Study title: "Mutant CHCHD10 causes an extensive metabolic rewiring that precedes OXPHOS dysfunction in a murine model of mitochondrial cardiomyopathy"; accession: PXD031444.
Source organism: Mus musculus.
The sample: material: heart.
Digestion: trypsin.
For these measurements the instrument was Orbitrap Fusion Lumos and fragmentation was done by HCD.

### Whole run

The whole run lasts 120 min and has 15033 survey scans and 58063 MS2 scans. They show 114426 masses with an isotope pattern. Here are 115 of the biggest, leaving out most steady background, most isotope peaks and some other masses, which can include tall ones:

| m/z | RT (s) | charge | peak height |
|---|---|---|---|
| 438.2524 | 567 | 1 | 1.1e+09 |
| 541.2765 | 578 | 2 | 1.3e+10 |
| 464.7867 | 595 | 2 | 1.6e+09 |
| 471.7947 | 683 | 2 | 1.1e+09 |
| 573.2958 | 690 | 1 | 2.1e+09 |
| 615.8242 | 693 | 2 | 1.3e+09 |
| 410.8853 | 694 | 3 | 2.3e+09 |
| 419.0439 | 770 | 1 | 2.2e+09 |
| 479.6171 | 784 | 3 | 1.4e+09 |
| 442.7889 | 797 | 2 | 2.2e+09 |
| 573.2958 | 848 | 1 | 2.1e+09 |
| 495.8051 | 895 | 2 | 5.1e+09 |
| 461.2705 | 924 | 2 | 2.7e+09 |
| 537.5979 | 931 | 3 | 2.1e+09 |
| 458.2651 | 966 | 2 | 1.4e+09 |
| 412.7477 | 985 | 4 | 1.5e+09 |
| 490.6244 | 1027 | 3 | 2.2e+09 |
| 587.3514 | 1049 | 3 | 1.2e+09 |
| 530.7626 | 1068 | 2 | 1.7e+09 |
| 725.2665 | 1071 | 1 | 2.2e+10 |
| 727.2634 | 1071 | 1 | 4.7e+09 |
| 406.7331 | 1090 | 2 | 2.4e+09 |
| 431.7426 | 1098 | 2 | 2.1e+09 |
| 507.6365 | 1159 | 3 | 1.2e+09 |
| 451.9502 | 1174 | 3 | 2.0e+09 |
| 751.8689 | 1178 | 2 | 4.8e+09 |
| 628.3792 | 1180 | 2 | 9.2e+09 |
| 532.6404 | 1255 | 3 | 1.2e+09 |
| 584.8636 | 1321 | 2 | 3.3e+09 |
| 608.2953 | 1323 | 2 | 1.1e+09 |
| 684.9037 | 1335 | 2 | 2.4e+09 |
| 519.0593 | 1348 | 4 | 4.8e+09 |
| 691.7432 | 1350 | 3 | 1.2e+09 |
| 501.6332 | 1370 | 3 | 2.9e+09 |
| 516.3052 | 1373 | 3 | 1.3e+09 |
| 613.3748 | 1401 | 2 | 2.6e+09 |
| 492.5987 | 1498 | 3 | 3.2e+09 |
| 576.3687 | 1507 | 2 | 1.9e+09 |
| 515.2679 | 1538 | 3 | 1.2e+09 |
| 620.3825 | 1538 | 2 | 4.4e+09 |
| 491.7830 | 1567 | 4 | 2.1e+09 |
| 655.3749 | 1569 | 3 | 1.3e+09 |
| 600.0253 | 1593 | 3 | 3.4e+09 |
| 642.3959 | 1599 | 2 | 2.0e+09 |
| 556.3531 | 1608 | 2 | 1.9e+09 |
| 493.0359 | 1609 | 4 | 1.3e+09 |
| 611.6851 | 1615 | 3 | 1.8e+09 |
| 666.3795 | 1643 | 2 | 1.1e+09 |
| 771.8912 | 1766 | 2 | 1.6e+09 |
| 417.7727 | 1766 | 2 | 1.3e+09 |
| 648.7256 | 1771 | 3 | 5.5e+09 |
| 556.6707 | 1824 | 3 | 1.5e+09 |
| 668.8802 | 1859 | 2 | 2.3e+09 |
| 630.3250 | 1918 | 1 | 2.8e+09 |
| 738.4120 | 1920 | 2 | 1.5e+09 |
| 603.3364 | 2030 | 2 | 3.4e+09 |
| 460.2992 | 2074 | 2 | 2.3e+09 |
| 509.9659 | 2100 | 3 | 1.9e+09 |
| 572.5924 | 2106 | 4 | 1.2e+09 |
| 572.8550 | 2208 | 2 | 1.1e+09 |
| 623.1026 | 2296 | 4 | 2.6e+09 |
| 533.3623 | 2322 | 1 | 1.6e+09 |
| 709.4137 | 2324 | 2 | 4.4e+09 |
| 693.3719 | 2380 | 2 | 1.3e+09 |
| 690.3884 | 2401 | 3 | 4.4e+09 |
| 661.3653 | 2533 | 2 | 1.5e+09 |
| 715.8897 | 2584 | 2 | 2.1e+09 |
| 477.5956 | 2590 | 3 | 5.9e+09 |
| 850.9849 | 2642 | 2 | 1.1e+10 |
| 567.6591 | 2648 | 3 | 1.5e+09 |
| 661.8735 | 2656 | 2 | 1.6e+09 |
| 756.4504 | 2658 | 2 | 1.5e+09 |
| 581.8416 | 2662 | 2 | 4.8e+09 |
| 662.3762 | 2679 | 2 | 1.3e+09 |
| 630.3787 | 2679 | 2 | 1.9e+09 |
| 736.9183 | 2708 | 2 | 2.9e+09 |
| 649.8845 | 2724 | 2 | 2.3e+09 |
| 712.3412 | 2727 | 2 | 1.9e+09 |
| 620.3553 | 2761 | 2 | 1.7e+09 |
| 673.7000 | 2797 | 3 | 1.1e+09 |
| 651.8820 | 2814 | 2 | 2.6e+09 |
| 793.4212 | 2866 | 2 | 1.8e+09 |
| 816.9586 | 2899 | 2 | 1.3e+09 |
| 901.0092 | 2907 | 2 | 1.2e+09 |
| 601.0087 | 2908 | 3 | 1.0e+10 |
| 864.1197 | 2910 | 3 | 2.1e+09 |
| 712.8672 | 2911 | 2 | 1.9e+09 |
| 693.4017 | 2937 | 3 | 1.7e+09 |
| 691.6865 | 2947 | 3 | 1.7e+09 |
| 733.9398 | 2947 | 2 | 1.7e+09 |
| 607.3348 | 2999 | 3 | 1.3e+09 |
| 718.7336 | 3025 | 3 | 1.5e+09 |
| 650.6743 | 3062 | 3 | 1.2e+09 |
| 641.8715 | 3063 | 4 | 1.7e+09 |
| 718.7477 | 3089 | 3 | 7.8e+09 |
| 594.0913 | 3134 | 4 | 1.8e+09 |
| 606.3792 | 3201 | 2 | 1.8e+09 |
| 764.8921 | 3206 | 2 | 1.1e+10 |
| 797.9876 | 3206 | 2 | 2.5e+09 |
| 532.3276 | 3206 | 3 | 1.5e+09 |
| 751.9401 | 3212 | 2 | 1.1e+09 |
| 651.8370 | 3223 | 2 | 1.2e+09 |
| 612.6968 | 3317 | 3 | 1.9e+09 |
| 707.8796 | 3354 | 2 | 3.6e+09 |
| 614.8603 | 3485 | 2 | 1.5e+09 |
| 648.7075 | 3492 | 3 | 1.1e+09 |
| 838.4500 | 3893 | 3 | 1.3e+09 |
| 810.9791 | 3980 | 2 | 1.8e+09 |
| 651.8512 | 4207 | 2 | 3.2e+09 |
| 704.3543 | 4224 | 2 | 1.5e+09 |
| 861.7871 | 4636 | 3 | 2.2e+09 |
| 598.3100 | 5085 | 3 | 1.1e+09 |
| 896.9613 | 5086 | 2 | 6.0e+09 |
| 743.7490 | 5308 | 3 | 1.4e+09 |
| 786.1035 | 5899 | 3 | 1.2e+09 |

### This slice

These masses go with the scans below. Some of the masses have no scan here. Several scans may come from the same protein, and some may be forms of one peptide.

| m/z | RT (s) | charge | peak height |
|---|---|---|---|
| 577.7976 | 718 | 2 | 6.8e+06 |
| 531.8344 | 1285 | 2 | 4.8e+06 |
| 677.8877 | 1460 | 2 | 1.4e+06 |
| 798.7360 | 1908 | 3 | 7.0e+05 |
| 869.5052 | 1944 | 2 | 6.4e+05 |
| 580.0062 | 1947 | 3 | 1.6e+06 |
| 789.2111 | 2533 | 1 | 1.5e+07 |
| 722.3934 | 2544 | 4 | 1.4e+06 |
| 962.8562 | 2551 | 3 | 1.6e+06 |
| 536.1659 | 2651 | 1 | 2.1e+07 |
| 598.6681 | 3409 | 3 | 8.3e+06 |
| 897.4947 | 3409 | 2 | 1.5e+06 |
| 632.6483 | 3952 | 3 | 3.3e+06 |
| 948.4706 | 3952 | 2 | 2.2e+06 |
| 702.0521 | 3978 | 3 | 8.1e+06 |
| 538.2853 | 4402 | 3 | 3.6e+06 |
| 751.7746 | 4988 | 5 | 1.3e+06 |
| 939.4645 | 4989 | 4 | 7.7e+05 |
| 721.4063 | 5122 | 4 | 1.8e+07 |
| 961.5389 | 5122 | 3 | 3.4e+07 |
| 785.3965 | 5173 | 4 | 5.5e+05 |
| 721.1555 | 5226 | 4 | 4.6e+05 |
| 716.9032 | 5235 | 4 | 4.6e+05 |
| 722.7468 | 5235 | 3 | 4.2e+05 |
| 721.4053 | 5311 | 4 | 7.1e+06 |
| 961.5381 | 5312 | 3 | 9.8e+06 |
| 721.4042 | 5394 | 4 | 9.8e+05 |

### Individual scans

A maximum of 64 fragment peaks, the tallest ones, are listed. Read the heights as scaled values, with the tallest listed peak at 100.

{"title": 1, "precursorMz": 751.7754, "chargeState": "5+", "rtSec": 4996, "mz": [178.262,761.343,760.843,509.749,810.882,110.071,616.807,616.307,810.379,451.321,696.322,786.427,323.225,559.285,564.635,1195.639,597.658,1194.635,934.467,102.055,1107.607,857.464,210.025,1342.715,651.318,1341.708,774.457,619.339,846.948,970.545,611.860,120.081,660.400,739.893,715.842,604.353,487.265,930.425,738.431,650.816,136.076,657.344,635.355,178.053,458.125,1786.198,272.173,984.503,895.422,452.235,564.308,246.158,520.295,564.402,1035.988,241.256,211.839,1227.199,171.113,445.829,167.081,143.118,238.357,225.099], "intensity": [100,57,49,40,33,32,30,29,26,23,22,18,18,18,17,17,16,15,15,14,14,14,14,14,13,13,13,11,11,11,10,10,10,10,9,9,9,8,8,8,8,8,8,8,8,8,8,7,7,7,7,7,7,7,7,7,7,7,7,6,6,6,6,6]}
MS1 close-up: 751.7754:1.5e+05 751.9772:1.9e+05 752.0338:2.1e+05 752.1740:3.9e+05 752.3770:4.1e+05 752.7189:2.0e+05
Top candidate: (+304.21)-ANEFHDVNC(+57.02)EVVAVSVDSHFSHLAWINTPR [99%]
Protein: Thioredoxin-dependent peroxide reductase, mitochondrial (Prdx3, P20108)
Matched peaks:
- imm E, 102.06
- imm H, 110.07
- imm F, 120.08
- y2, 272.17
- b5^2, 452.24
- y4, 487.27
- b6^2, 509.75
- b7^2, 559.29
- b8^2, 616.31
- b8^2 13C, 616.81
- b3, 619.34
- b9^2, 696.32
- y12^2, 739.89
- b10^2, 760.84
- b10^2 13C, 761.34
- y6, 786.43
- b11^2, 810.38
- b11^2 13C, 810.88
- y7, 857.46
- b13^2, 895.42
- y8, 970.55
- y9, 1107.61
- y10, 1194.64
- y10 13C, 1195.64
- y11, 1341.71
- y11 13C, 1342.72

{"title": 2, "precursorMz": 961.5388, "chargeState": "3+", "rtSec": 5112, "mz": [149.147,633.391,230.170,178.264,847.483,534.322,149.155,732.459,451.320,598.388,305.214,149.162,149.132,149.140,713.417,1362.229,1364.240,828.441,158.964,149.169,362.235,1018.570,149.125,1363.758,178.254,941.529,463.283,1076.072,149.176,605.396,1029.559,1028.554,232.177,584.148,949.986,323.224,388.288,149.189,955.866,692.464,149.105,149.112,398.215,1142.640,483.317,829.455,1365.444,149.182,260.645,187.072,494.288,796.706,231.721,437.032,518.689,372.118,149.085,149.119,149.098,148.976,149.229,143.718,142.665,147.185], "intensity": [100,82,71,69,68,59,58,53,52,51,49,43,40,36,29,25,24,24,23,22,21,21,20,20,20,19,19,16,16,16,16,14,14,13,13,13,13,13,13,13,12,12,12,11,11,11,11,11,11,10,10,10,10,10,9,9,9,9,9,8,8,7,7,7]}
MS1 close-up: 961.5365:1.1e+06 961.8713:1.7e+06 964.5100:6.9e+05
Top candidate: (+304.21)-GTAVVN(+0.98)GEFK(+304.21)ELSLDDFK(+304.21) [90%]
Protein: Thioredoxin-dependent peroxide reductase, mitochondrial (Prdx3, P20108)
Matched peaks:
- intact tag, 305.21
- b1, 362.24
- y1, 451.32
- b2, 463.28
- b3, 534.32
- y2, 598.39
- a4, 605.40
- b4, 633.39
- y3, 713.42
- b5, 732.46
- y4, 828.44
- b6, 847.48
- y5, 941.53
- prec-17^3, 955.87
- y12^2, 1018.57
- y6, 1028.55
- y6 13C, 1029.56
- y13^2, 1076.07

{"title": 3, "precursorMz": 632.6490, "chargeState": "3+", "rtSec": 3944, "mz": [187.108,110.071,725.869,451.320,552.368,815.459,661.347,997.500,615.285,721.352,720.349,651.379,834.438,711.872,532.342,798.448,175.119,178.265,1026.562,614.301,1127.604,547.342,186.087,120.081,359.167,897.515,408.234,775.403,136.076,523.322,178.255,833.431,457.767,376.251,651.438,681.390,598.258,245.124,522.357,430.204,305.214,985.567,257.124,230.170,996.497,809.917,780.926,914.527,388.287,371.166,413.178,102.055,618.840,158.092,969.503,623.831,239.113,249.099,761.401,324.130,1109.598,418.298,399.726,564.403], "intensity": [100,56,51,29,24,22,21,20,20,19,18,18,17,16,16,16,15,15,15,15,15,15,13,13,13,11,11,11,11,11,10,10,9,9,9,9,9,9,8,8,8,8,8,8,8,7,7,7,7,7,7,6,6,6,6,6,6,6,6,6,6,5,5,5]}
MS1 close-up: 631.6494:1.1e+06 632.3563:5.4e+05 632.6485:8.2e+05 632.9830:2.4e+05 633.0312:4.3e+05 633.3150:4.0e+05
Top candidate: (+304.21)-AFQFVETHGEVC(+57.02)PA [99%]
Protein: Thioredoxin-dependent peroxide reductase, mitochondrial (Prdx3, P20108)
Matched peaks:
- imm E, 102.06
- imm H, 110.07
- imm F, 120.08
- y2, 187.11
- intact tag, 305.21
- int(HGE), 324.13
- b1, 376.25
- b2, 523.32
- b8-18^2, 623.83
- b3, 651.38
- b9^2, 661.35
- b10^2, 725.87
- b11^2, 775.40
- b4, 798.45
- b5, 897.52
- b6, 1026.56
- b7-18, 1109.60
- b7, 1127.60

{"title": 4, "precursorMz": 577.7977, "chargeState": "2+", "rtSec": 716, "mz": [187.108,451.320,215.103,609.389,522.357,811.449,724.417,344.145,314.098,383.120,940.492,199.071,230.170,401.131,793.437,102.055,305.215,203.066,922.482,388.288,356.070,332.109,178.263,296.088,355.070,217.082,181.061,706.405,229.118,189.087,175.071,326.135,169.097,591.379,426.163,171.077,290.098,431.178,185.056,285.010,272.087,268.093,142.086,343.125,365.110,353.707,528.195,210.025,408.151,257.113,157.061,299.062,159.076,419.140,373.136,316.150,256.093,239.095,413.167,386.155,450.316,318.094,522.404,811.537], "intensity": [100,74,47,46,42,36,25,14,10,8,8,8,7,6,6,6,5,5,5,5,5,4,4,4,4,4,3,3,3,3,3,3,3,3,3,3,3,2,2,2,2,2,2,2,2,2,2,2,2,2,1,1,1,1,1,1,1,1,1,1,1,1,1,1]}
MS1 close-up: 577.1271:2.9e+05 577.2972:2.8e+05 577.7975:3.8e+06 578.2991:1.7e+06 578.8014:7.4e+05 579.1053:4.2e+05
Top candidate: DVESDSAK(+304.21) [99%]
Protein: Protein disulfide-isomerase (P4hb, P09103)
Matched peaks:
- imm E, 102.06
- int(SA), 159.08
- int(SD-28), 175.07
- int(SD-18), 185.06
- a2, 187.11
- int(ES-28), 189.09
- int(ES-18), 199.07
- int(SD), 203.07
- b2, 215.10
- int(ES), 217.08
- int(VE), 229.12
- int(SDS-18), 272.09
- int(SDS), 290.10
- intact tag, 305.22
- int(ESD-18), 314.10
- a3, 316.15
- b3-18, 326.14
- int(ESD), 332.11
- b3, 344.15
- y4-18^2, 353.71
- b4-18, 413.17
- int(ESDS), 419.14
- b4, 431.18
- y1, 451.32
- y2, 522.36
- b5-18, 528.20
- y3-18, 591.38
- y3, 609.39
- y4-18, 706.41
- y4, 724.42
- y5-18, 793.44
- y5, 811.45
- y6-18, 922.48
- y6, 940.49

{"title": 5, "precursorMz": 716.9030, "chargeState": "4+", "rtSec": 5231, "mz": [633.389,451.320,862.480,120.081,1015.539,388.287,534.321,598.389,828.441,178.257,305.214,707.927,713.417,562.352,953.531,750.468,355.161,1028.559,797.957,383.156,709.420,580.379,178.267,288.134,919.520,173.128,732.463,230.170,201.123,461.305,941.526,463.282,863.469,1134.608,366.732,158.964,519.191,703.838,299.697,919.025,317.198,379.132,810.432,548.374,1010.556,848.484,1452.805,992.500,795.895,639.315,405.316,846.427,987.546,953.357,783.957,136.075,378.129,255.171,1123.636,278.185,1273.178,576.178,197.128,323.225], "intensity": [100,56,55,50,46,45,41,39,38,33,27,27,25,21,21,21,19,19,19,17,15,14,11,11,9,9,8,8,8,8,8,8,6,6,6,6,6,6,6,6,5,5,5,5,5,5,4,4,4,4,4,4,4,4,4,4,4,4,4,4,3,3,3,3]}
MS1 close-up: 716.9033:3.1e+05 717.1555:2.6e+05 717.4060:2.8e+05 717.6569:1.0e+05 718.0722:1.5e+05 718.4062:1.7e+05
Compared with scan 2, this peptide measures about 18.01 Da lighter. The peaks in common include scan 2's b4, b5, y1, y2, y3, y4, y5 and y6.
Top candidate: (+304.21)-GTAVVN(-17.03)GEFK(+304.21)ELSLDDFK(+304.21) [70%]
Protein: Thioredoxin-dependent peroxide reductase, mitochondrial (Prdx3, P20108), if the peptide is right
Matched peaks:
- imm F, 120.08
- int(LS-28), 173.13
- int(LS), 201.12
- y2^2, 299.70
- intact tag, 305.21
- int(DDF), 378.13
- int(VN(-17.03)GE), 383.16
- y1, 451.32
- b2, 463.28
- b3, 534.32
- int(K(+304.21)E), 562.35
- y2-18, 580.38
- y2, 598.39
- b4, 633.39
- int(EFK(+304.21)), 709.42
- y3, 713.42
- b5, 732.46
- b10^2, 797.96
- y4-18, 810.43
- y4, 828.44
- b11^2, 862.48
- b12^2, 919.03
- b12^2 13C, 919.52
- y5, 941.53
- b13-18^2, 953.53
- a8, 987.55
- y6-18, 1010.56
- b8, 1015.54
- y6, 1028.56
- y7-18, 1123.64

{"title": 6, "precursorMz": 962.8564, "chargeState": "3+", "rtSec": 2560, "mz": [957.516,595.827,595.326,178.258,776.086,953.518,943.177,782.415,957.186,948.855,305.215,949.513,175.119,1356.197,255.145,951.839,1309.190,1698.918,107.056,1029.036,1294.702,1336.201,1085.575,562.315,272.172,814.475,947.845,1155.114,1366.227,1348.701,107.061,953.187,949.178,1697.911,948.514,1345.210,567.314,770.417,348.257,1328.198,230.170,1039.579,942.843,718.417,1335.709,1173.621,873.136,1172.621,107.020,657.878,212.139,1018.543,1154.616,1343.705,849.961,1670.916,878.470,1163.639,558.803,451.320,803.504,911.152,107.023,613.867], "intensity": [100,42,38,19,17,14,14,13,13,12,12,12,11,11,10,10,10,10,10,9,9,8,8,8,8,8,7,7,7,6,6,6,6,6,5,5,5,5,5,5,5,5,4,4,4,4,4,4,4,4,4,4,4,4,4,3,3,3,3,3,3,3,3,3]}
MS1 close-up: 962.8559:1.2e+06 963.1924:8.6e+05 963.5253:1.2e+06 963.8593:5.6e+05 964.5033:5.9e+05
Top candidate: (+304.21)-AADRLPNLASPSAEGPPRPSPGTAPR [90%]
Protein: Target of Myb1 membrane trafficking protein (Tom1, O88746)
Matched peaks:
- y1, 175.12
- y2-17, 255.15
- y2, 272.17
- intact tag, 305.22
- a1, 348.26
- b3, 562.32
- y12^2, 595.33
- y12^2 13C, 595.83
- b9^2, 613.87
- b4, 718.42
- y8, 782.42
- b5-17, 814.48
- prec-17^3, 957.19
- y10-17, 1018.54
- y23-17^2, 1154.62
- y23-17^2 13C, 1155.11
- y12-17, 1172.62
- y12-17 13C, 1173.62
- b14, 1697.91
- b14 13C, 1698.92

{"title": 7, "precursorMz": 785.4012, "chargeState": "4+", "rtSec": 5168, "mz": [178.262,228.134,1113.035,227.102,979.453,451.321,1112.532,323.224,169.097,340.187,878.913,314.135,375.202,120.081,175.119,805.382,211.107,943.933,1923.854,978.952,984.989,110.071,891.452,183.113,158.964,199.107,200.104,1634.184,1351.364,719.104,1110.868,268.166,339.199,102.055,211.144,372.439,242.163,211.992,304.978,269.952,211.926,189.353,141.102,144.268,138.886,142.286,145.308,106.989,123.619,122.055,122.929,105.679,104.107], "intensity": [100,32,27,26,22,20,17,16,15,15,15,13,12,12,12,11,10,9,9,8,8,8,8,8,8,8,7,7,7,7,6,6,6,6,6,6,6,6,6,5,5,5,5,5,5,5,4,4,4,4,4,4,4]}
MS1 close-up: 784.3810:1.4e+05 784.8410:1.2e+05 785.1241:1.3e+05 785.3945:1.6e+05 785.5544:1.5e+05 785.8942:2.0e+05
Top candidate: not identified

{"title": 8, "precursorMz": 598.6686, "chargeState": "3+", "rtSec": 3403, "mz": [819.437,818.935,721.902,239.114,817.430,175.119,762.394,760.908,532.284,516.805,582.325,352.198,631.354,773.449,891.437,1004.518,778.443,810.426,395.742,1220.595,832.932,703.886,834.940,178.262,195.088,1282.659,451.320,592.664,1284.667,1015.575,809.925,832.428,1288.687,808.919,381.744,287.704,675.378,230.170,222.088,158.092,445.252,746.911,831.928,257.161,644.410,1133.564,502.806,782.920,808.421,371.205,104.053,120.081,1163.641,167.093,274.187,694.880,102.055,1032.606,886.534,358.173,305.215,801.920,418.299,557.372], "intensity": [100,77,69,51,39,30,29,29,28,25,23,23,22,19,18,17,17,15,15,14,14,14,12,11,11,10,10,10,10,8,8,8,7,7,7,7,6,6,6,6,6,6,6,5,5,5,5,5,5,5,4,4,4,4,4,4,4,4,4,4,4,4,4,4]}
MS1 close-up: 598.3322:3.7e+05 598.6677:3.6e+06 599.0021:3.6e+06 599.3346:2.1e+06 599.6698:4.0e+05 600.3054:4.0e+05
Top candidate: (+304.21)-LRSELEMVSGNVR [99%]
Protein: Target of Myb1 membrane trafficking protein (Tom1, O88746)
Matched peaks:
- imm E, 102.06
- imm M, 104.05
- y1-17, 158.09
- y1, 175.12
- y2-17, 257.16
- y2, 274.19
- b2^2, 287.70
- intact tag, 305.22
- int(VSGN), 358.17
- y3-17, 371.21
- b4^2, 395.74
- b1, 418.30
- y4, 445.25
- b6^2, 516.81
- y5, 532.28
- b2-17, 557.37
- b7^2, 582.33
- prec-18^3, 592.66
- y6, 631.35
- b3-17, 644.41
- b9^2, 675.38
- b10-18^2, 694.88
- b10^2, 703.89
- b11^2, 760.91
- y7, 762.39
- b4-17, 773.45
- b5-17, 886.53
- y8, 891.44
- y9, 1004.52
- b6-17, 1015.58
- b6, 1032.61
- y10, 1133.56
- b7, 1163.64
- y11, 1220.60

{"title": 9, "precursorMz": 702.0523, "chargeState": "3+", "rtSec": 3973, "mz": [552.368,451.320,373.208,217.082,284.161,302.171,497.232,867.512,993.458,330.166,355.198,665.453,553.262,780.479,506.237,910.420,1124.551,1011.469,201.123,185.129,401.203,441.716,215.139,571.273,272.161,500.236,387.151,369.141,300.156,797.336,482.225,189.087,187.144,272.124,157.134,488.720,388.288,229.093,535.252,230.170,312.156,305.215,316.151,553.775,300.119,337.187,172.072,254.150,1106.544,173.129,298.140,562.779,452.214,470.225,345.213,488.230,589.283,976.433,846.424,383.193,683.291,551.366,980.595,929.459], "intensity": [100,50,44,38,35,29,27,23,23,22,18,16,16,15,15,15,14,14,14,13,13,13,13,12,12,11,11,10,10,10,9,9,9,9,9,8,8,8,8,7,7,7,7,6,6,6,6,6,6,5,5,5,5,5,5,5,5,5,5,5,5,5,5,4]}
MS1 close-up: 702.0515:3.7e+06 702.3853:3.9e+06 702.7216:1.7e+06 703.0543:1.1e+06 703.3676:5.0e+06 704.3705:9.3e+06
Top candidate: NGGLGHM(+15.99)NITLLSDITK(+304.21) [80%]; or NGGLGH(+15.99)MNITLLSDITK(+304.21) [15%]
These differ only in where the modification sits.
Protein: Thioredoxin-dependent peroxide reductase, mitochondrial (Prdx3, P20108)
Matched peaks (top candidate):
- b2, 172.07
- int(LS-28), 173.13
- int(IT-28), 187.14
- int(LS), 201.12
- int(IT), 215.14
- b3, 229.09
- int(LSD-18), 298.14
- intact tag, 305.22
- int(DIT-18), 312.16
- int(LSD), 316.15
- int(DIT), 330.17
- y1, 451.32
- b10-18^2, 497.23
- b10^2, 506.24
- y2, 552.37
- b11-18^2, 553.78
- b11^2, 562.78
- y3, 665.45
- b7, 683.29
- y4, 780.48
- b8, 797.34
- b9-64, 846.42
- y5, 867.51
- b9, 910.42
- y6, 980.60
- b10-18, 993.46
- b10, 1011.47
- b11-18, 1106.54
- b11, 1124.55

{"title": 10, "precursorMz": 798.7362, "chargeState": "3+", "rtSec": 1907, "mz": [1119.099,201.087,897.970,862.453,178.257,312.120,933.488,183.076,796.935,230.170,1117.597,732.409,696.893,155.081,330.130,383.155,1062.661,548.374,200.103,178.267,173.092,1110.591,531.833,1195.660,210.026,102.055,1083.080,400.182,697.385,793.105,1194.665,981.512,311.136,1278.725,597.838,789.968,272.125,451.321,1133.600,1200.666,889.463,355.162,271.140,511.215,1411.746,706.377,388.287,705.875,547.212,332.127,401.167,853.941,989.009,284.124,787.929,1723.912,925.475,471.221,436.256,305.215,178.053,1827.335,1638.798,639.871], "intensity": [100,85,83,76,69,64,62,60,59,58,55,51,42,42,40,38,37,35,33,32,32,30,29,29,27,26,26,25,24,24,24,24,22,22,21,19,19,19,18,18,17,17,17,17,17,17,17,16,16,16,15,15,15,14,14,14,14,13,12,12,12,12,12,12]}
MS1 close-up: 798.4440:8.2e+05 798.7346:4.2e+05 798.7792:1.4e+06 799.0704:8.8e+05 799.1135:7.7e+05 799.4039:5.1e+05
Top candidate: EAEAQAAMEANSEGSLTRPK(+304.21) [99%]
Protein: Complexin-1 (Cplx1, P63040)
Matched peaks:
- a1, 102.06
- a2, 173.09
- b2-18, 183.08
- int(AQ), 200.10
- b2, 201.09
- int(AQA), 271.14
- int(AEA), 272.13
- intact tag, 305.22
- b3-18, 312.12
- b3, 330.13
- int(AME), 332.13
- b4-18, 383.16
- int(AEAQ), 400.18
- b4, 401.17
- y1, 451.32
- b5-18, 511.22
- y7^2, 531.83
- y2, 548.37
- y9^2, 639.87
- y10^2, 696.89
- y11^2, 732.41
- y12-18^2, 787.93
- y12^2, 796.94
- y13-17^2, 853.94
- y13^2, 862.45
- y14-17^2, 889.46
- y14^2, 897.97
- y15^2, 933.49
- y16-17^2, 989.01
- y7, 1062.66
- y9, 1278.73
- y13, 1723.91

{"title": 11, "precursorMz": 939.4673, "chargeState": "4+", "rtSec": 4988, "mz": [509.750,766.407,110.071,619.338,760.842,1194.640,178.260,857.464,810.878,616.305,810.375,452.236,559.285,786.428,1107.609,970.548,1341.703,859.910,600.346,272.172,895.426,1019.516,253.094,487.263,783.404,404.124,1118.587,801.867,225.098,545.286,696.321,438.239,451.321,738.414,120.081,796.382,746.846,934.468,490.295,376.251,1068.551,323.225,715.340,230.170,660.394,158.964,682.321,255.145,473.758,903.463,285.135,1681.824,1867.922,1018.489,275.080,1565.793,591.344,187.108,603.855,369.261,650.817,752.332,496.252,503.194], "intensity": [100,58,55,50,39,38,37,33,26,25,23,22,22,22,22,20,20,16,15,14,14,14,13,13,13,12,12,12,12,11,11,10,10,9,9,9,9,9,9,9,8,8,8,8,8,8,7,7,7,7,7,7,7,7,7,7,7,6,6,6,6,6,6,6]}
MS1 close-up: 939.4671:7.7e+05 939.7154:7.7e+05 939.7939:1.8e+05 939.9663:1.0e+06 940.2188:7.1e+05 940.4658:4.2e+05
The same neutral mass as scan 1, at another charge and at about the same time. Recurring here: scan 1's y2, y4, y6, y7, y8, y9, y10 and y11.
Top candidate: (+304.21)-ANEFHDVNC(+57.02)EVVAVSVDSHFSHLAWINTPR [99%]
Protein: Thioredoxin-dependent peroxide reductase, mitochondrial (Prdx3, P20108)
Matched peaks:
- imm H, 110.07
- imm F, 120.08
- int(VS), 187.11
- int(SH), 225.10
- int(HD), 253.09
- y2-17, 255.15
- y2, 272.17
- int(NC(+57.02)), 275.08
- int(FH), 285.14
- b1, 376.25
- int(NC(+57.02)E), 404.12
- b5^2, 452.24
- y4, 487.26
- b2, 490.30
- int(VNC(+57.02)E), 503.19
- b6^2, 509.75
- b7^2, 559.29
- a3, 591.34
- y5, 600.35
- b8^2, 616.31
- b3, 619.34
- b9^2, 696.32
- a4, 738.41
- b10-17^2, 752.33
- b10^2, 760.84
- b4, 766.41
- y13^2, 783.40
- y6, 786.43
- b11-17^2, 801.87
- b11^2, 810.38
- b11^2 13C, 810.88
- y7, 857.46
- b12^2, 859.91
- b13^2, 895.43
- b5, 903.46
- y8, 970.55
- b6, 1018.49
- y19^2, 1068.55
- y9, 1107.61
- y10, 1194.64
- y11, 1341.70
- y13, 1565.79

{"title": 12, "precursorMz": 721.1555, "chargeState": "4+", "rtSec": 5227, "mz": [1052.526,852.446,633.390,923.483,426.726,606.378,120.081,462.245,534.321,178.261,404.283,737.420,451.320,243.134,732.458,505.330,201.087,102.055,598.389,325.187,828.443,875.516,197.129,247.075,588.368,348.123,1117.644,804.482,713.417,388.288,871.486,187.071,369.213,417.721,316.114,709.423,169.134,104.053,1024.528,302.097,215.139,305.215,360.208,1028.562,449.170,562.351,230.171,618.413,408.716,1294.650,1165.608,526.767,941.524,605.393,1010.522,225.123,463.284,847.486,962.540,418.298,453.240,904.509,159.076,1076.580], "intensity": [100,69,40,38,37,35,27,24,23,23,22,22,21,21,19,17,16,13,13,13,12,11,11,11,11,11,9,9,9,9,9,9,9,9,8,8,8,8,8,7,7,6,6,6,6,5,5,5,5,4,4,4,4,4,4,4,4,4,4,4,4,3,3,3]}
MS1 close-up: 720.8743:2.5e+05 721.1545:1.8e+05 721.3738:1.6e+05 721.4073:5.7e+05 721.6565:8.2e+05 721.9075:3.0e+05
Relative to scan 2, this peptide measures about 1.00 Da lighter. The peaks in common include scan 2's b4, b5, y1, y2, y3, y4, y5 and y6.
Top candidate: (+304.21)-GTAVVNGEFK(+304.21)ELSLDDFK(+304.21) [90%]
Protein: Thioredoxin-dependent peroxide reductase, mitochondrial (Prdx3, P20108)
Matched peaks:
- imm E, 102.06
- imm F, 120.08
- intact tag, 305.22
- y1, 451.32
- b2, 463.28
- b3, 534.32
- y2, 598.39
- a4, 605.39
- b4, 633.39
- int(EFK(+304.21)), 709.42
- y3, 713.42
- b5, 732.46
- y4, 828.44
- y5, 941.52
- b13-17^2, 962.54
- y6, 1028.56

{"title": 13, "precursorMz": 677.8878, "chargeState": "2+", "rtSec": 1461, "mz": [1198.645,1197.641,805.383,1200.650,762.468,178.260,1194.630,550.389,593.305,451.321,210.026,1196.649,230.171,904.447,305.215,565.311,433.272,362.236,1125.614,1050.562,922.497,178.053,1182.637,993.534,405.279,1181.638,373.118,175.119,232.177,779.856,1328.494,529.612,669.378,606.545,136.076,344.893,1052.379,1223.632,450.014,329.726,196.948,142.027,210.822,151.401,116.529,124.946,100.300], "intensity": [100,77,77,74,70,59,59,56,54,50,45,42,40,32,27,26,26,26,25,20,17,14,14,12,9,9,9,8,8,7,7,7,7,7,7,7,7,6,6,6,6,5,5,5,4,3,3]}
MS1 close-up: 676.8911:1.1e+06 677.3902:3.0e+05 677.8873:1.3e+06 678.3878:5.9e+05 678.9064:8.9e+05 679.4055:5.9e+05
Top candidate: (+304.21)-GAC(+57.02)PDVK(+304.21) [99%]
Protein: Ficolin-1 (Fcn1, O70165)
Matched peaks:
- intact tag, 305.22
- b1, 362.24
- int(C(+57.02)PD), 373.12
- a2, 405.28
- b2, 433.27
- y1, 451.32
- y2, 550.39
- a3, 565.31
- b3, 593.31
- prec-17^2, 669.38
- y4, 762.47
- b5, 805.38
- b6, 904.45
- y5, 922.50
- y6, 993.53

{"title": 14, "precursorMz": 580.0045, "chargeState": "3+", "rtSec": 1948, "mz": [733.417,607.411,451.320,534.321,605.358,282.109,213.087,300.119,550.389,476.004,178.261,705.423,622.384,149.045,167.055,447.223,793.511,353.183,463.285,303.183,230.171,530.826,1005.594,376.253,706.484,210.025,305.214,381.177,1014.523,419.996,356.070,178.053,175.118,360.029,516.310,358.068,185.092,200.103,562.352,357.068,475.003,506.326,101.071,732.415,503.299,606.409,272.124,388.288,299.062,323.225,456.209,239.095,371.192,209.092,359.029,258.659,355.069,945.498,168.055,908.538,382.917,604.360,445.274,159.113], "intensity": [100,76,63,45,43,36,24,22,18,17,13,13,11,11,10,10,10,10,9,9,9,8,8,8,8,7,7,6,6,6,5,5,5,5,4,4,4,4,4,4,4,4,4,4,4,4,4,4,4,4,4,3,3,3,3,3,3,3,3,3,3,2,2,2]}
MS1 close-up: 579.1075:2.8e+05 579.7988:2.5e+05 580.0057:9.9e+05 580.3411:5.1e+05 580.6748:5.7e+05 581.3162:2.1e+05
Top candidate: (+304.21)-ASAAQPDSVGVK(+304.21) [99%]
Protein: E3 ubiquitin/ISG15 ligase TRIM25 (Trim25, Q61510)
Matched peaks:
- imm Q, 101.07
- int(PD-28), 185.09
- int(AQ), 200.10
- int(PD), 213.09
- int(PDS-18), 282.11
- int(PDS), 300.12
- intact tag, 305.21
- b1, 376.25
- b2-18, 445.27
- y1, 451.32
- int(PDSVG), 456.21
- b2, 463.29
- y7^2, 503.30
- a3, 506.33
- b3-18, 516.31
- b3, 534.32
- y2, 550.39
- b4, 605.36
- y3, 607.41
- a5, 705.42
- y4, 706.48
- b5, 733.42
- y5, 793.51
- y6, 908.54
- b7, 945.50
- y7, 1005.59
- b8-18, 1014.52

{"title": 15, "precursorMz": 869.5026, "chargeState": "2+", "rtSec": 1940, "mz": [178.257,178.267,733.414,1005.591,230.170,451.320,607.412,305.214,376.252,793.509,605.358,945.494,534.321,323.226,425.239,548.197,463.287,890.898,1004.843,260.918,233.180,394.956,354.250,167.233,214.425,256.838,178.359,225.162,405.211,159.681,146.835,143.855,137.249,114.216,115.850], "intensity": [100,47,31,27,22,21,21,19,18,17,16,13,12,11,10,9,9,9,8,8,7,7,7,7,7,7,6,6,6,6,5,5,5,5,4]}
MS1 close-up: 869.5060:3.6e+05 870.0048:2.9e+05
Same neutral mass as scan 14, in a different charge state and at about the same time. The peaks in common include that scan's b3, b4, b5, b7, y1, y3, y5 and y7.
Top candidate: (+304.21)-ASAAQPDSVGVK(+304.21) [99%]
Protein: E3 ubiquitin/ISG15 ligase TRIM25 (Trim25, Q61510)
Matched peaks:
- intact tag, 305.21
- b1, 376.25
- y1, 451.32
- b2, 463.29
- b3, 534.32
- b4, 605.36
- y3, 607.41
- b5, 733.41
- y5, 793.51
- b7, 945.49
- y7, 1005.59

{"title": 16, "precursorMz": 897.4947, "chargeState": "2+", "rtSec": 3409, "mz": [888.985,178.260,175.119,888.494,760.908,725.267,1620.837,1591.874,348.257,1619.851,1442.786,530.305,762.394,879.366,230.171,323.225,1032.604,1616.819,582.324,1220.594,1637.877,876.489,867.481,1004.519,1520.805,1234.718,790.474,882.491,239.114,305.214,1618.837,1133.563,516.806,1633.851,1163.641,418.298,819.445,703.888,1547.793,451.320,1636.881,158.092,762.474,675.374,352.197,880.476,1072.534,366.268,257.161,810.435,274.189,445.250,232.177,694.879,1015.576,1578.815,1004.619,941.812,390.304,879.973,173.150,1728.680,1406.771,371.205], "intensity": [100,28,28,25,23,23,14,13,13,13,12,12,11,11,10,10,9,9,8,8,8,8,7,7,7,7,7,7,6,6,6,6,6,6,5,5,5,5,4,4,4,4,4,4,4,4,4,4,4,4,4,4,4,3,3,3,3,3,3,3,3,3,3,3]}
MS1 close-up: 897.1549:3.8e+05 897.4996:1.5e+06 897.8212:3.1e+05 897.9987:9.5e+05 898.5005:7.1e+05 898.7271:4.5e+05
The same neutral mass as scan 8, in a different charge state and at about the same time. The peaks in common include scan 8's b11^2, y1, y2, y4, y7, y9, y10 and y11.
Top candidate: (+304.21)-LRSELEMVSGNVR [99%]
Protein: Target of Myb1 membrane trafficking protein (Tom1, O88746)
Matched peaks:
- y1-17, 158.09
- y1, 175.12
- y2-17, 257.16
- y2, 274.19
- intact tag, 305.21
- y3-17, 371.21
- a1, 390.30
- b1, 418.30
- y4, 445.25
- b6^2, 516.81
- b7^2, 582.32
- b9^2, 675.37
- b10-18^2, 694.88
- b10^2, 703.89
- b11^2, 760.91
- y7, 762.39
- a4, 762.47
- b4, 790.47
- b12^2, 810.44
- prec-18^2, 888.49
- prec-17^2, 888.99
- y9, 1004.52
- b6-17, 1015.58
- b6, 1032.60
- y10, 1133.56
- b7, 1163.64
- y11, 1220.59
- b10, 1406.77
- b11, 1520.81

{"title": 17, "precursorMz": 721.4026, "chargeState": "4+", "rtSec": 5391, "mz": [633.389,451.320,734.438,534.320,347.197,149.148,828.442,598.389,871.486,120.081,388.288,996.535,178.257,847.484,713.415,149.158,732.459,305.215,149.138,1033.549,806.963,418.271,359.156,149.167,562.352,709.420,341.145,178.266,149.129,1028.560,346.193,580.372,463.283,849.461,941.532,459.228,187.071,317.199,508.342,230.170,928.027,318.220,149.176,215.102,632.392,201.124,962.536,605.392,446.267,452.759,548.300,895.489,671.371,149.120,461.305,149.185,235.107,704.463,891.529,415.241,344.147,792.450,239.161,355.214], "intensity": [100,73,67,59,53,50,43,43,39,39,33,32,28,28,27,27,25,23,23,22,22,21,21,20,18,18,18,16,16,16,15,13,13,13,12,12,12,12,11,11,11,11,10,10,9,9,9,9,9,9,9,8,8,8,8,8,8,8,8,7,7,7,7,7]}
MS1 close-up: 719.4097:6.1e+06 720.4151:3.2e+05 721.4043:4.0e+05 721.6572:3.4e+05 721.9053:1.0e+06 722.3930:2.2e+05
The same neutral mass as scan 2, at another charge, but 5 min later. The peaks in common include that scan's b5, b6, y1, y2, y3, y4, y5 and y6.
Top candidate: (+304.21)-GTAVVN(+0.98)GEFK(+304.21)ELSLDDFK(+304.21) [99%]
Protein: Thioredoxin-dependent peroxide reductase, mitochondrial (Prdx3, P20108)
Matched peaks:
- imm F, 120.08
- int(GE), 187.07
- int(LS), 201.12
- int(VN(+0.98)), 215.10
- intact tag, 305.22
- int(LDD), 344.15
- y1, 451.32
- b2, 463.28
- b3, 534.32
- int(K(+304.21)E), 562.35
- y2, 598.39
- a4, 605.39
- b4, 633.39
- a5, 704.46
- int(EFK(+304.21)), 709.42
- y3, 713.42
- b5, 732.46
- b10^2, 806.96
- y4, 828.44
- b6, 847.48
- b11^2, 871.49
- b12^2, 928.03
- y5, 941.53
- b13-18^2, 962.54
- y6, 1028.56
- b8, 1033.55

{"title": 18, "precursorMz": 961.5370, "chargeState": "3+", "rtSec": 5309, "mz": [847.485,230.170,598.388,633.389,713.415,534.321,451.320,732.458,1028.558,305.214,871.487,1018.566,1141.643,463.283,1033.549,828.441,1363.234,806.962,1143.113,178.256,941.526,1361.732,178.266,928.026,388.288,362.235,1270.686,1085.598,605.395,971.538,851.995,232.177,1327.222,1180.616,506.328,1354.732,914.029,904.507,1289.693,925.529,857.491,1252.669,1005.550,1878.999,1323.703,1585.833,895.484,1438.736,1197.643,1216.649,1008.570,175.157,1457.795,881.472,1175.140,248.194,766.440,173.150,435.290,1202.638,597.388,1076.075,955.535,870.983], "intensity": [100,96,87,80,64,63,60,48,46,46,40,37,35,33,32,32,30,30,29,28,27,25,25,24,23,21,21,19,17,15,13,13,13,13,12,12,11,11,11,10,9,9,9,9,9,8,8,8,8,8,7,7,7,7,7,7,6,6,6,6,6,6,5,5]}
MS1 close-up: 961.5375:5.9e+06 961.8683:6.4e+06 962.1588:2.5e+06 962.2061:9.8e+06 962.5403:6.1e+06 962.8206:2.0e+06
Same precursor as scan 2, but 3 min later. The peaks in common include scan 2's y1, y2, y3, y4, y5, y6, y12^2 and y13^2.
Top candidate: (+304.21)-GTAVVN(+0.98)GEFK(+304.21)ELSLDDFK(+304.21) [99%]
Protein: Thioredoxin-dependent peroxide reductase, mitochondrial (Prdx3, P20108)
Matched peaks:
- intact tag, 305.21
- b1, 362.24
- a2, 435.29
- y1, 451.32
- b2, 463.28
- a3, 506.33
- b3, 534.32
- y2, 598.39
- a4, 605.40
- b4, 633.39
- y3, 713.42
- b5, 732.46
- int(GEFK(+304.21)), 766.44
- b10^2, 806.96
- y4, 828.44
- b6, 847.49
- y9^2, 852.00
- b11^2, 871.49
- b7, 904.51
- y10^2, 925.53
- b12^2, 928.03
- y5, 941.53
- prec-18^3, 955.54
- b13^2, 971.54
- a8, 1005.55
- y12^2, 1018.57
- y6, 1028.56
- b8, 1033.55
- y13^2, 1076.08
- b15^2, 1085.60
- y7, 1141.64
- b16^2, 1143.11
- y15^2, 1175.14
- b9, 1180.62
- b17^2, 1216.65
- y8-18, 1252.67
- y8, 1270.69

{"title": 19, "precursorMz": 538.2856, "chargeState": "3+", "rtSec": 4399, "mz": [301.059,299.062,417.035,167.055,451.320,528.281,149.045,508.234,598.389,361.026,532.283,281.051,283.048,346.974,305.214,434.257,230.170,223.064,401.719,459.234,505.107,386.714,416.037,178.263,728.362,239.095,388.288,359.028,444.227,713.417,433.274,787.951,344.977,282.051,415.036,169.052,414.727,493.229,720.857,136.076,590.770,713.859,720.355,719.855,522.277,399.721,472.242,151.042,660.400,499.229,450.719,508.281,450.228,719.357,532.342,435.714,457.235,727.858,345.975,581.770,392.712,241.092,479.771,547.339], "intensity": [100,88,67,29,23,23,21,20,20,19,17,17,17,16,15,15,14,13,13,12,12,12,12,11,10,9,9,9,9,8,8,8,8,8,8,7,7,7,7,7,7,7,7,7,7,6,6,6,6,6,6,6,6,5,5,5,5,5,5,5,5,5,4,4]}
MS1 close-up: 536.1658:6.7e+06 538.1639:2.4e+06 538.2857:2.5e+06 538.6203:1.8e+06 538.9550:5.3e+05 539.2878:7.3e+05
Top candidate: none found

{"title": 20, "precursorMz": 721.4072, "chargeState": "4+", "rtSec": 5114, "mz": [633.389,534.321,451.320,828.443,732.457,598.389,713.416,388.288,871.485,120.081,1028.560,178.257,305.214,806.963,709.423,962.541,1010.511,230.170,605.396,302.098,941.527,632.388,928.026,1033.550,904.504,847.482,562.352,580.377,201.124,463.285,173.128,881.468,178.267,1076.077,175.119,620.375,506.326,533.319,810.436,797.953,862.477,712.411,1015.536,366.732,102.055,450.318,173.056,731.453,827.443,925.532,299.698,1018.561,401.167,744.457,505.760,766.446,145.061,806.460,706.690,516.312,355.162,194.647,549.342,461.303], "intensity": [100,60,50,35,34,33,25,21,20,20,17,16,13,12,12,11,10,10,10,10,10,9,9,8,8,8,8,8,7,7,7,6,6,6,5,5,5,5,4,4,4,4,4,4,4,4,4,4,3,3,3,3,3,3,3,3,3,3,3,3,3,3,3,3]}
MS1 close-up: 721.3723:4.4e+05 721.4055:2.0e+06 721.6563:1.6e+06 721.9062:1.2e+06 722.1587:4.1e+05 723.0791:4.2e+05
The same neutral mass as scan 2, at another charge and at about the same time. The peaks in common include that scan's y1, y2, y3, y4, y5, y6, y12^2 and y13^2.
Top candidate: (+304.21)-GTAVVN(+0.98)GEFK(+304.21)ELSLDDFK(+304.21) [99%]
Protein: Thioredoxin-dependent peroxide reductase, mitochondrial (Prdx3, P20108)
Matched peaks:
- imm E, 102.06
- imm F, 120.08
- int(N(+0.98)G-28), 145.06
- int(N(+0.98)G), 173.06
- int(LS-28), 173.13
- int(LS), 201.12
- y2^2, 299.70
- int(N(+0.98)GE), 302.10
- intact tag, 305.21
- int(VN(+0.98)GE), 401.17
- y1, 451.32
- b2, 463.29
- a3, 506.33
- b3-18, 516.31
- b3, 534.32
- int(K(+304.21)E), 562.35
- y2-18, 580.38
- y2, 598.39
- a4, 605.40
- b4, 633.39
- int(EFK(+304.21)), 709.42
- y3, 713.42
- b5, 732.46
- int(GEFK(+304.21)), 766.45
- b10-18^2, 797.95
- b10^2, 806.96
- y4-18, 810.44
- y4, 828.44
- b6, 847.48
- b11-18^2, 862.48
- b11^2, 871.49
- b7, 904.50
- y10^2, 925.53
- b12^2, 928.03
- y5, 941.53
- b13-18^2, 962.54
- b8-18, 1015.54
- y12^2, 1018.56
- y6, 1028.56
- b8, 1033.55
- y13^2, 1076.08

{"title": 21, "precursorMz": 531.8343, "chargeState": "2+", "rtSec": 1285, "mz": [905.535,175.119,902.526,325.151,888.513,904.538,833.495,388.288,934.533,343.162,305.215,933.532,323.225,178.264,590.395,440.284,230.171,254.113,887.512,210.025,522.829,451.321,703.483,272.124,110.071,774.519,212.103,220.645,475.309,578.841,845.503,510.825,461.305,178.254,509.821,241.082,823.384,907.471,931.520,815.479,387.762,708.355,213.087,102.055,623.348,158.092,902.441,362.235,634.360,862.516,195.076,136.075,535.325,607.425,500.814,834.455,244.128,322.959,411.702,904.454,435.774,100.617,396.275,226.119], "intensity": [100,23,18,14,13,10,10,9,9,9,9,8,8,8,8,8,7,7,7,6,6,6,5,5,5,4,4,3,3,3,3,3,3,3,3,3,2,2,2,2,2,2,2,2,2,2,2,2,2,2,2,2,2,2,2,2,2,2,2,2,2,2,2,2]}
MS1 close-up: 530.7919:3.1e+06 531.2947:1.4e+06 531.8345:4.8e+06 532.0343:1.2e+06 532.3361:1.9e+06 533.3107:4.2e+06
Top candidate: (+42.01)-AGTALK(+304.21)R [98%]
Protein: Ubiquitin-conjugating enzyme E2 G2 (Ube2g2, P60605)
Matched peaks:
- y1-17, 158.09
- y1, 175.12
- a3, 244.13
- b3-18, 254.11
- b3, 272.12
- intact tag, 305.22
- b4-18, 325.15
- b4, 343.16
- y4-17^2, 387.76
- y4^2, 396.28
- b6-18^2, 435.77
- y6^2, 475.31
- prec-18^2, 522.83
- y2-17, 590.40
- y2, 607.43
- y3-17, 703.48
- y4-17, 774.52

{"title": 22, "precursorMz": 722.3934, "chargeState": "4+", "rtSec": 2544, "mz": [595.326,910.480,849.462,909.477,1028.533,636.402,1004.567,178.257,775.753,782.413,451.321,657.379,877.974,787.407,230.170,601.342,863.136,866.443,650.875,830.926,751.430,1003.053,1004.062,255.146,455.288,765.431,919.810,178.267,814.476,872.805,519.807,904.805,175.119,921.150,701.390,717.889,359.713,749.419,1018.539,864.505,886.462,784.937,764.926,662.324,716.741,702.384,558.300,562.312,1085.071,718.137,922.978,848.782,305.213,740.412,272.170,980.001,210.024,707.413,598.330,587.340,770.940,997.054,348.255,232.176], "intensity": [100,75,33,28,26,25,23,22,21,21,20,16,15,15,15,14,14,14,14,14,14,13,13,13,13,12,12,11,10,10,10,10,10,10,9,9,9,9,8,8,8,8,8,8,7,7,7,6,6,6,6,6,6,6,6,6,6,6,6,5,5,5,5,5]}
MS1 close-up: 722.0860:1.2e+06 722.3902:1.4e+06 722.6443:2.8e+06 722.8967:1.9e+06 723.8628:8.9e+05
Same neutral mass as scan 6, at another charge and at about the same time. The peaks in common include that scan's b3, y1, y2, y8 and y12^2.
Top candidate: (+304.21)-AADRLPNLASPSAEGPPRPSPGTAPR [99%]
Protein: Target of Myb1 membrane trafficking protein (Tom1, O88746)
Matched peaks:
- y1, 175.12
- y2-17, 255.15
- y2, 272.17
- intact tag, 305.21
- a1, 348.26
- b4^2, 359.71
- y11-17^2, 558.30
- b3, 562.31
- y12^2, 595.33
- y6, 598.33
- b10^2, 657.38
- b4-17, 701.39
- b18^3, 702.38
- prec-18^4, 717.89
- prec-17^4, 718.14
- b12-18^2, 740.41
- b12^2, 749.42
- y23^3, 775.75
- y8, 782.41
- b13^2, 784.94
- y16^2, 787.41
- b5-17, 814.48
- y17^2, 830.93
- b23^3, 848.78
- b14^2, 849.46
- y18^2, 866.44
- b15^2, 877.97
- b25^3, 904.81
- y19^2, 922.98
- y20^2, 980.00
- y10-17, 1018.54
- y21^2, 1028.53
- y22^2, 1085.07

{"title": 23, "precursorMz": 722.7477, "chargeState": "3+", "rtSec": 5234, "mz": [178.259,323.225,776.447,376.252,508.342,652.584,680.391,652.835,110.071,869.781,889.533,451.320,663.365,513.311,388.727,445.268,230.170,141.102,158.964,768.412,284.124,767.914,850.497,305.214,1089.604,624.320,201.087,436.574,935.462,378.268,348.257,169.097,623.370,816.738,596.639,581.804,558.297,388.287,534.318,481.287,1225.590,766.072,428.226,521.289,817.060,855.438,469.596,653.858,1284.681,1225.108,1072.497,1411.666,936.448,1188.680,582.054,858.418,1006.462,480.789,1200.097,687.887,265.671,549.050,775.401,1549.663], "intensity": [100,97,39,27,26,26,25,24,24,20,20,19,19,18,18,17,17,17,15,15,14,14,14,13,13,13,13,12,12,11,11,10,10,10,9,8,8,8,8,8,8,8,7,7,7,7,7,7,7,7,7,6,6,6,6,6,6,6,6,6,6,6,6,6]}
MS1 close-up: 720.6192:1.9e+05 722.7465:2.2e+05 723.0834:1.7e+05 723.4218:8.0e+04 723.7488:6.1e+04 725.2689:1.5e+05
Top candidate: (+304.21)-TQELLAEVQGLGDGK(+304.21) [99%]
Protein: Pleckstrin homology domain-containing family O member 1 (Plekho1, Q9JIY0)
Matched peaks:
- intact tag, 305.21
- a1, 378.27
- y5-17^2, 388.73
- y1, 451.32
- y2, 508.34
- b2, 534.32
- y3, 623.37
- b3, 663.37
- y4, 680.39
- b4, 776.45
- y6, 850.50
- b5, 889.53
- b7, 1089.60
- b8, 1188.68

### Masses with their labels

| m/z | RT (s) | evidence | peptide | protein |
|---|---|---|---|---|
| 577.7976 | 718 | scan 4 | DVESDSAK(+304.21) | P4hb |
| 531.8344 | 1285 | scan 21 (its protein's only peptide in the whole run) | (+42.01)-AGTALK(+304.21)R | Ube2g2 (rests on one peptide) |
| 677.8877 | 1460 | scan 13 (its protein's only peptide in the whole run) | (+304.21)-GAC(+57.02)PDVK(+304.21) | Fcn1 (rests on one peptide) |
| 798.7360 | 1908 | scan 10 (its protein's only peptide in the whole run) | EAEAQAAMEANSEGSLTRPK(+304.21) | Cplx1 (rests on one peptide) |
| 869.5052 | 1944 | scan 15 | (+304.21)-ASAAQPDSVGVK(+304.21) | Trim25 |
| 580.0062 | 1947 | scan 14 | (+304.21)-ASAAQPDSVGVK(+304.21) | Trim25 |
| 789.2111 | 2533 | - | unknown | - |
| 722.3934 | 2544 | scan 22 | (+304.21)-AADRLPNLASPSAEGPPRPSPGTAPR | Tom1 |
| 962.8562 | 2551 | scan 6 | (+304.21)-AADRLPNLASPSAEGPPRPSPGTAPR | Tom1 |
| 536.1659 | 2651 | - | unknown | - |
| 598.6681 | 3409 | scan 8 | (+304.21)-LRSELEMVSGNVR | Tom1 |
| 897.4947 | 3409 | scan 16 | (+304.21)-LRSELEMVSGNVR | Tom1 |
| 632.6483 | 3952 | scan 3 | (+304.21)-AFQFVETHGEVC(+57.02)PA | Prdx3 |
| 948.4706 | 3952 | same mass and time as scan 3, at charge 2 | (+304.21)-AFQFVETHGEVC(+57.02)PA | Prdx3 |
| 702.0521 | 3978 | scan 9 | NGGLGHM(+15.99)NITLLSDITK(+304.21) (site uncertain) | Prdx3 |
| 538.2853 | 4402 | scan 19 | unknown | - |
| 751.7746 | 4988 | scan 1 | (+304.21)-ANEFHDVNC(+57.02)EVVAVSVDSHFSHLAWINTPR | Prdx3 |
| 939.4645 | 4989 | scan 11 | (+304.21)-ANEFHDVNC(+57.02)EVVAVSVDSHFSHLAWINTPR | Prdx3 |
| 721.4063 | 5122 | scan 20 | (+304.21)-GTAVVN(+0.98)GEFK(+304.21)ELSLDDFK(+304.21) | Prdx3 |
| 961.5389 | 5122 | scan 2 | (+304.21)-GTAVVN(+0.98)GEFK(+304.21)ELSLDDFK(+304.21) | Prdx3 |
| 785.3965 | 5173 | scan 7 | unknown | - |
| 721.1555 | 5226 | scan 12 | (+304.21)-GTAVVNGEFK(+304.21)ELSLDDFK(+304.21) | Prdx3 |
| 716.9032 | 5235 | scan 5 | (+304.21)-GTAVVN(-17.03)GEFK(+304.21)ELSLDDFK(+304.21) (uncertain) | Prdx3, if the peptide is right |
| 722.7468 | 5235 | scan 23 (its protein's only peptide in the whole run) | (+304.21)-TQELLAEVQGLGDGK(+304.21) | Plekho1 (rests on one peptide) |
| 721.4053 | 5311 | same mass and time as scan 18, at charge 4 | (+304.21)-GTAVVN(+0.98)GEFK(+304.21)ELSLDDFK(+304.21) | Prdx3 |
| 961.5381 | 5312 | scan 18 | (+304.21)-GTAVVN(+0.98)GEFK(+304.21)ELSLDDFK(+304.21) | Prdx3 |
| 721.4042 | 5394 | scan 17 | (+304.21)-GTAVVN(+0.98)GEFK(+304.21)ELSLDDFK(+304.21) | Prdx3 |

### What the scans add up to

- Scans 1, 2, 3, 9, 11, 12, 17, 18 and 20: 4 peptides of Thioredoxin-dependent peroxide reductase, mitochondrial (Prdx3, P20108). These scans cover residues 75-92, 120-149, 151-167 and 219-232 of its 257 residues. Scan 5 may belong here too.
- Scans 6, 8, 16 and 22: 2 peptides of Target of Myb1 membrane trafficking protein (Tom1, O88746). These scans cover residues 220-232 and 453-478 of its 492 residues.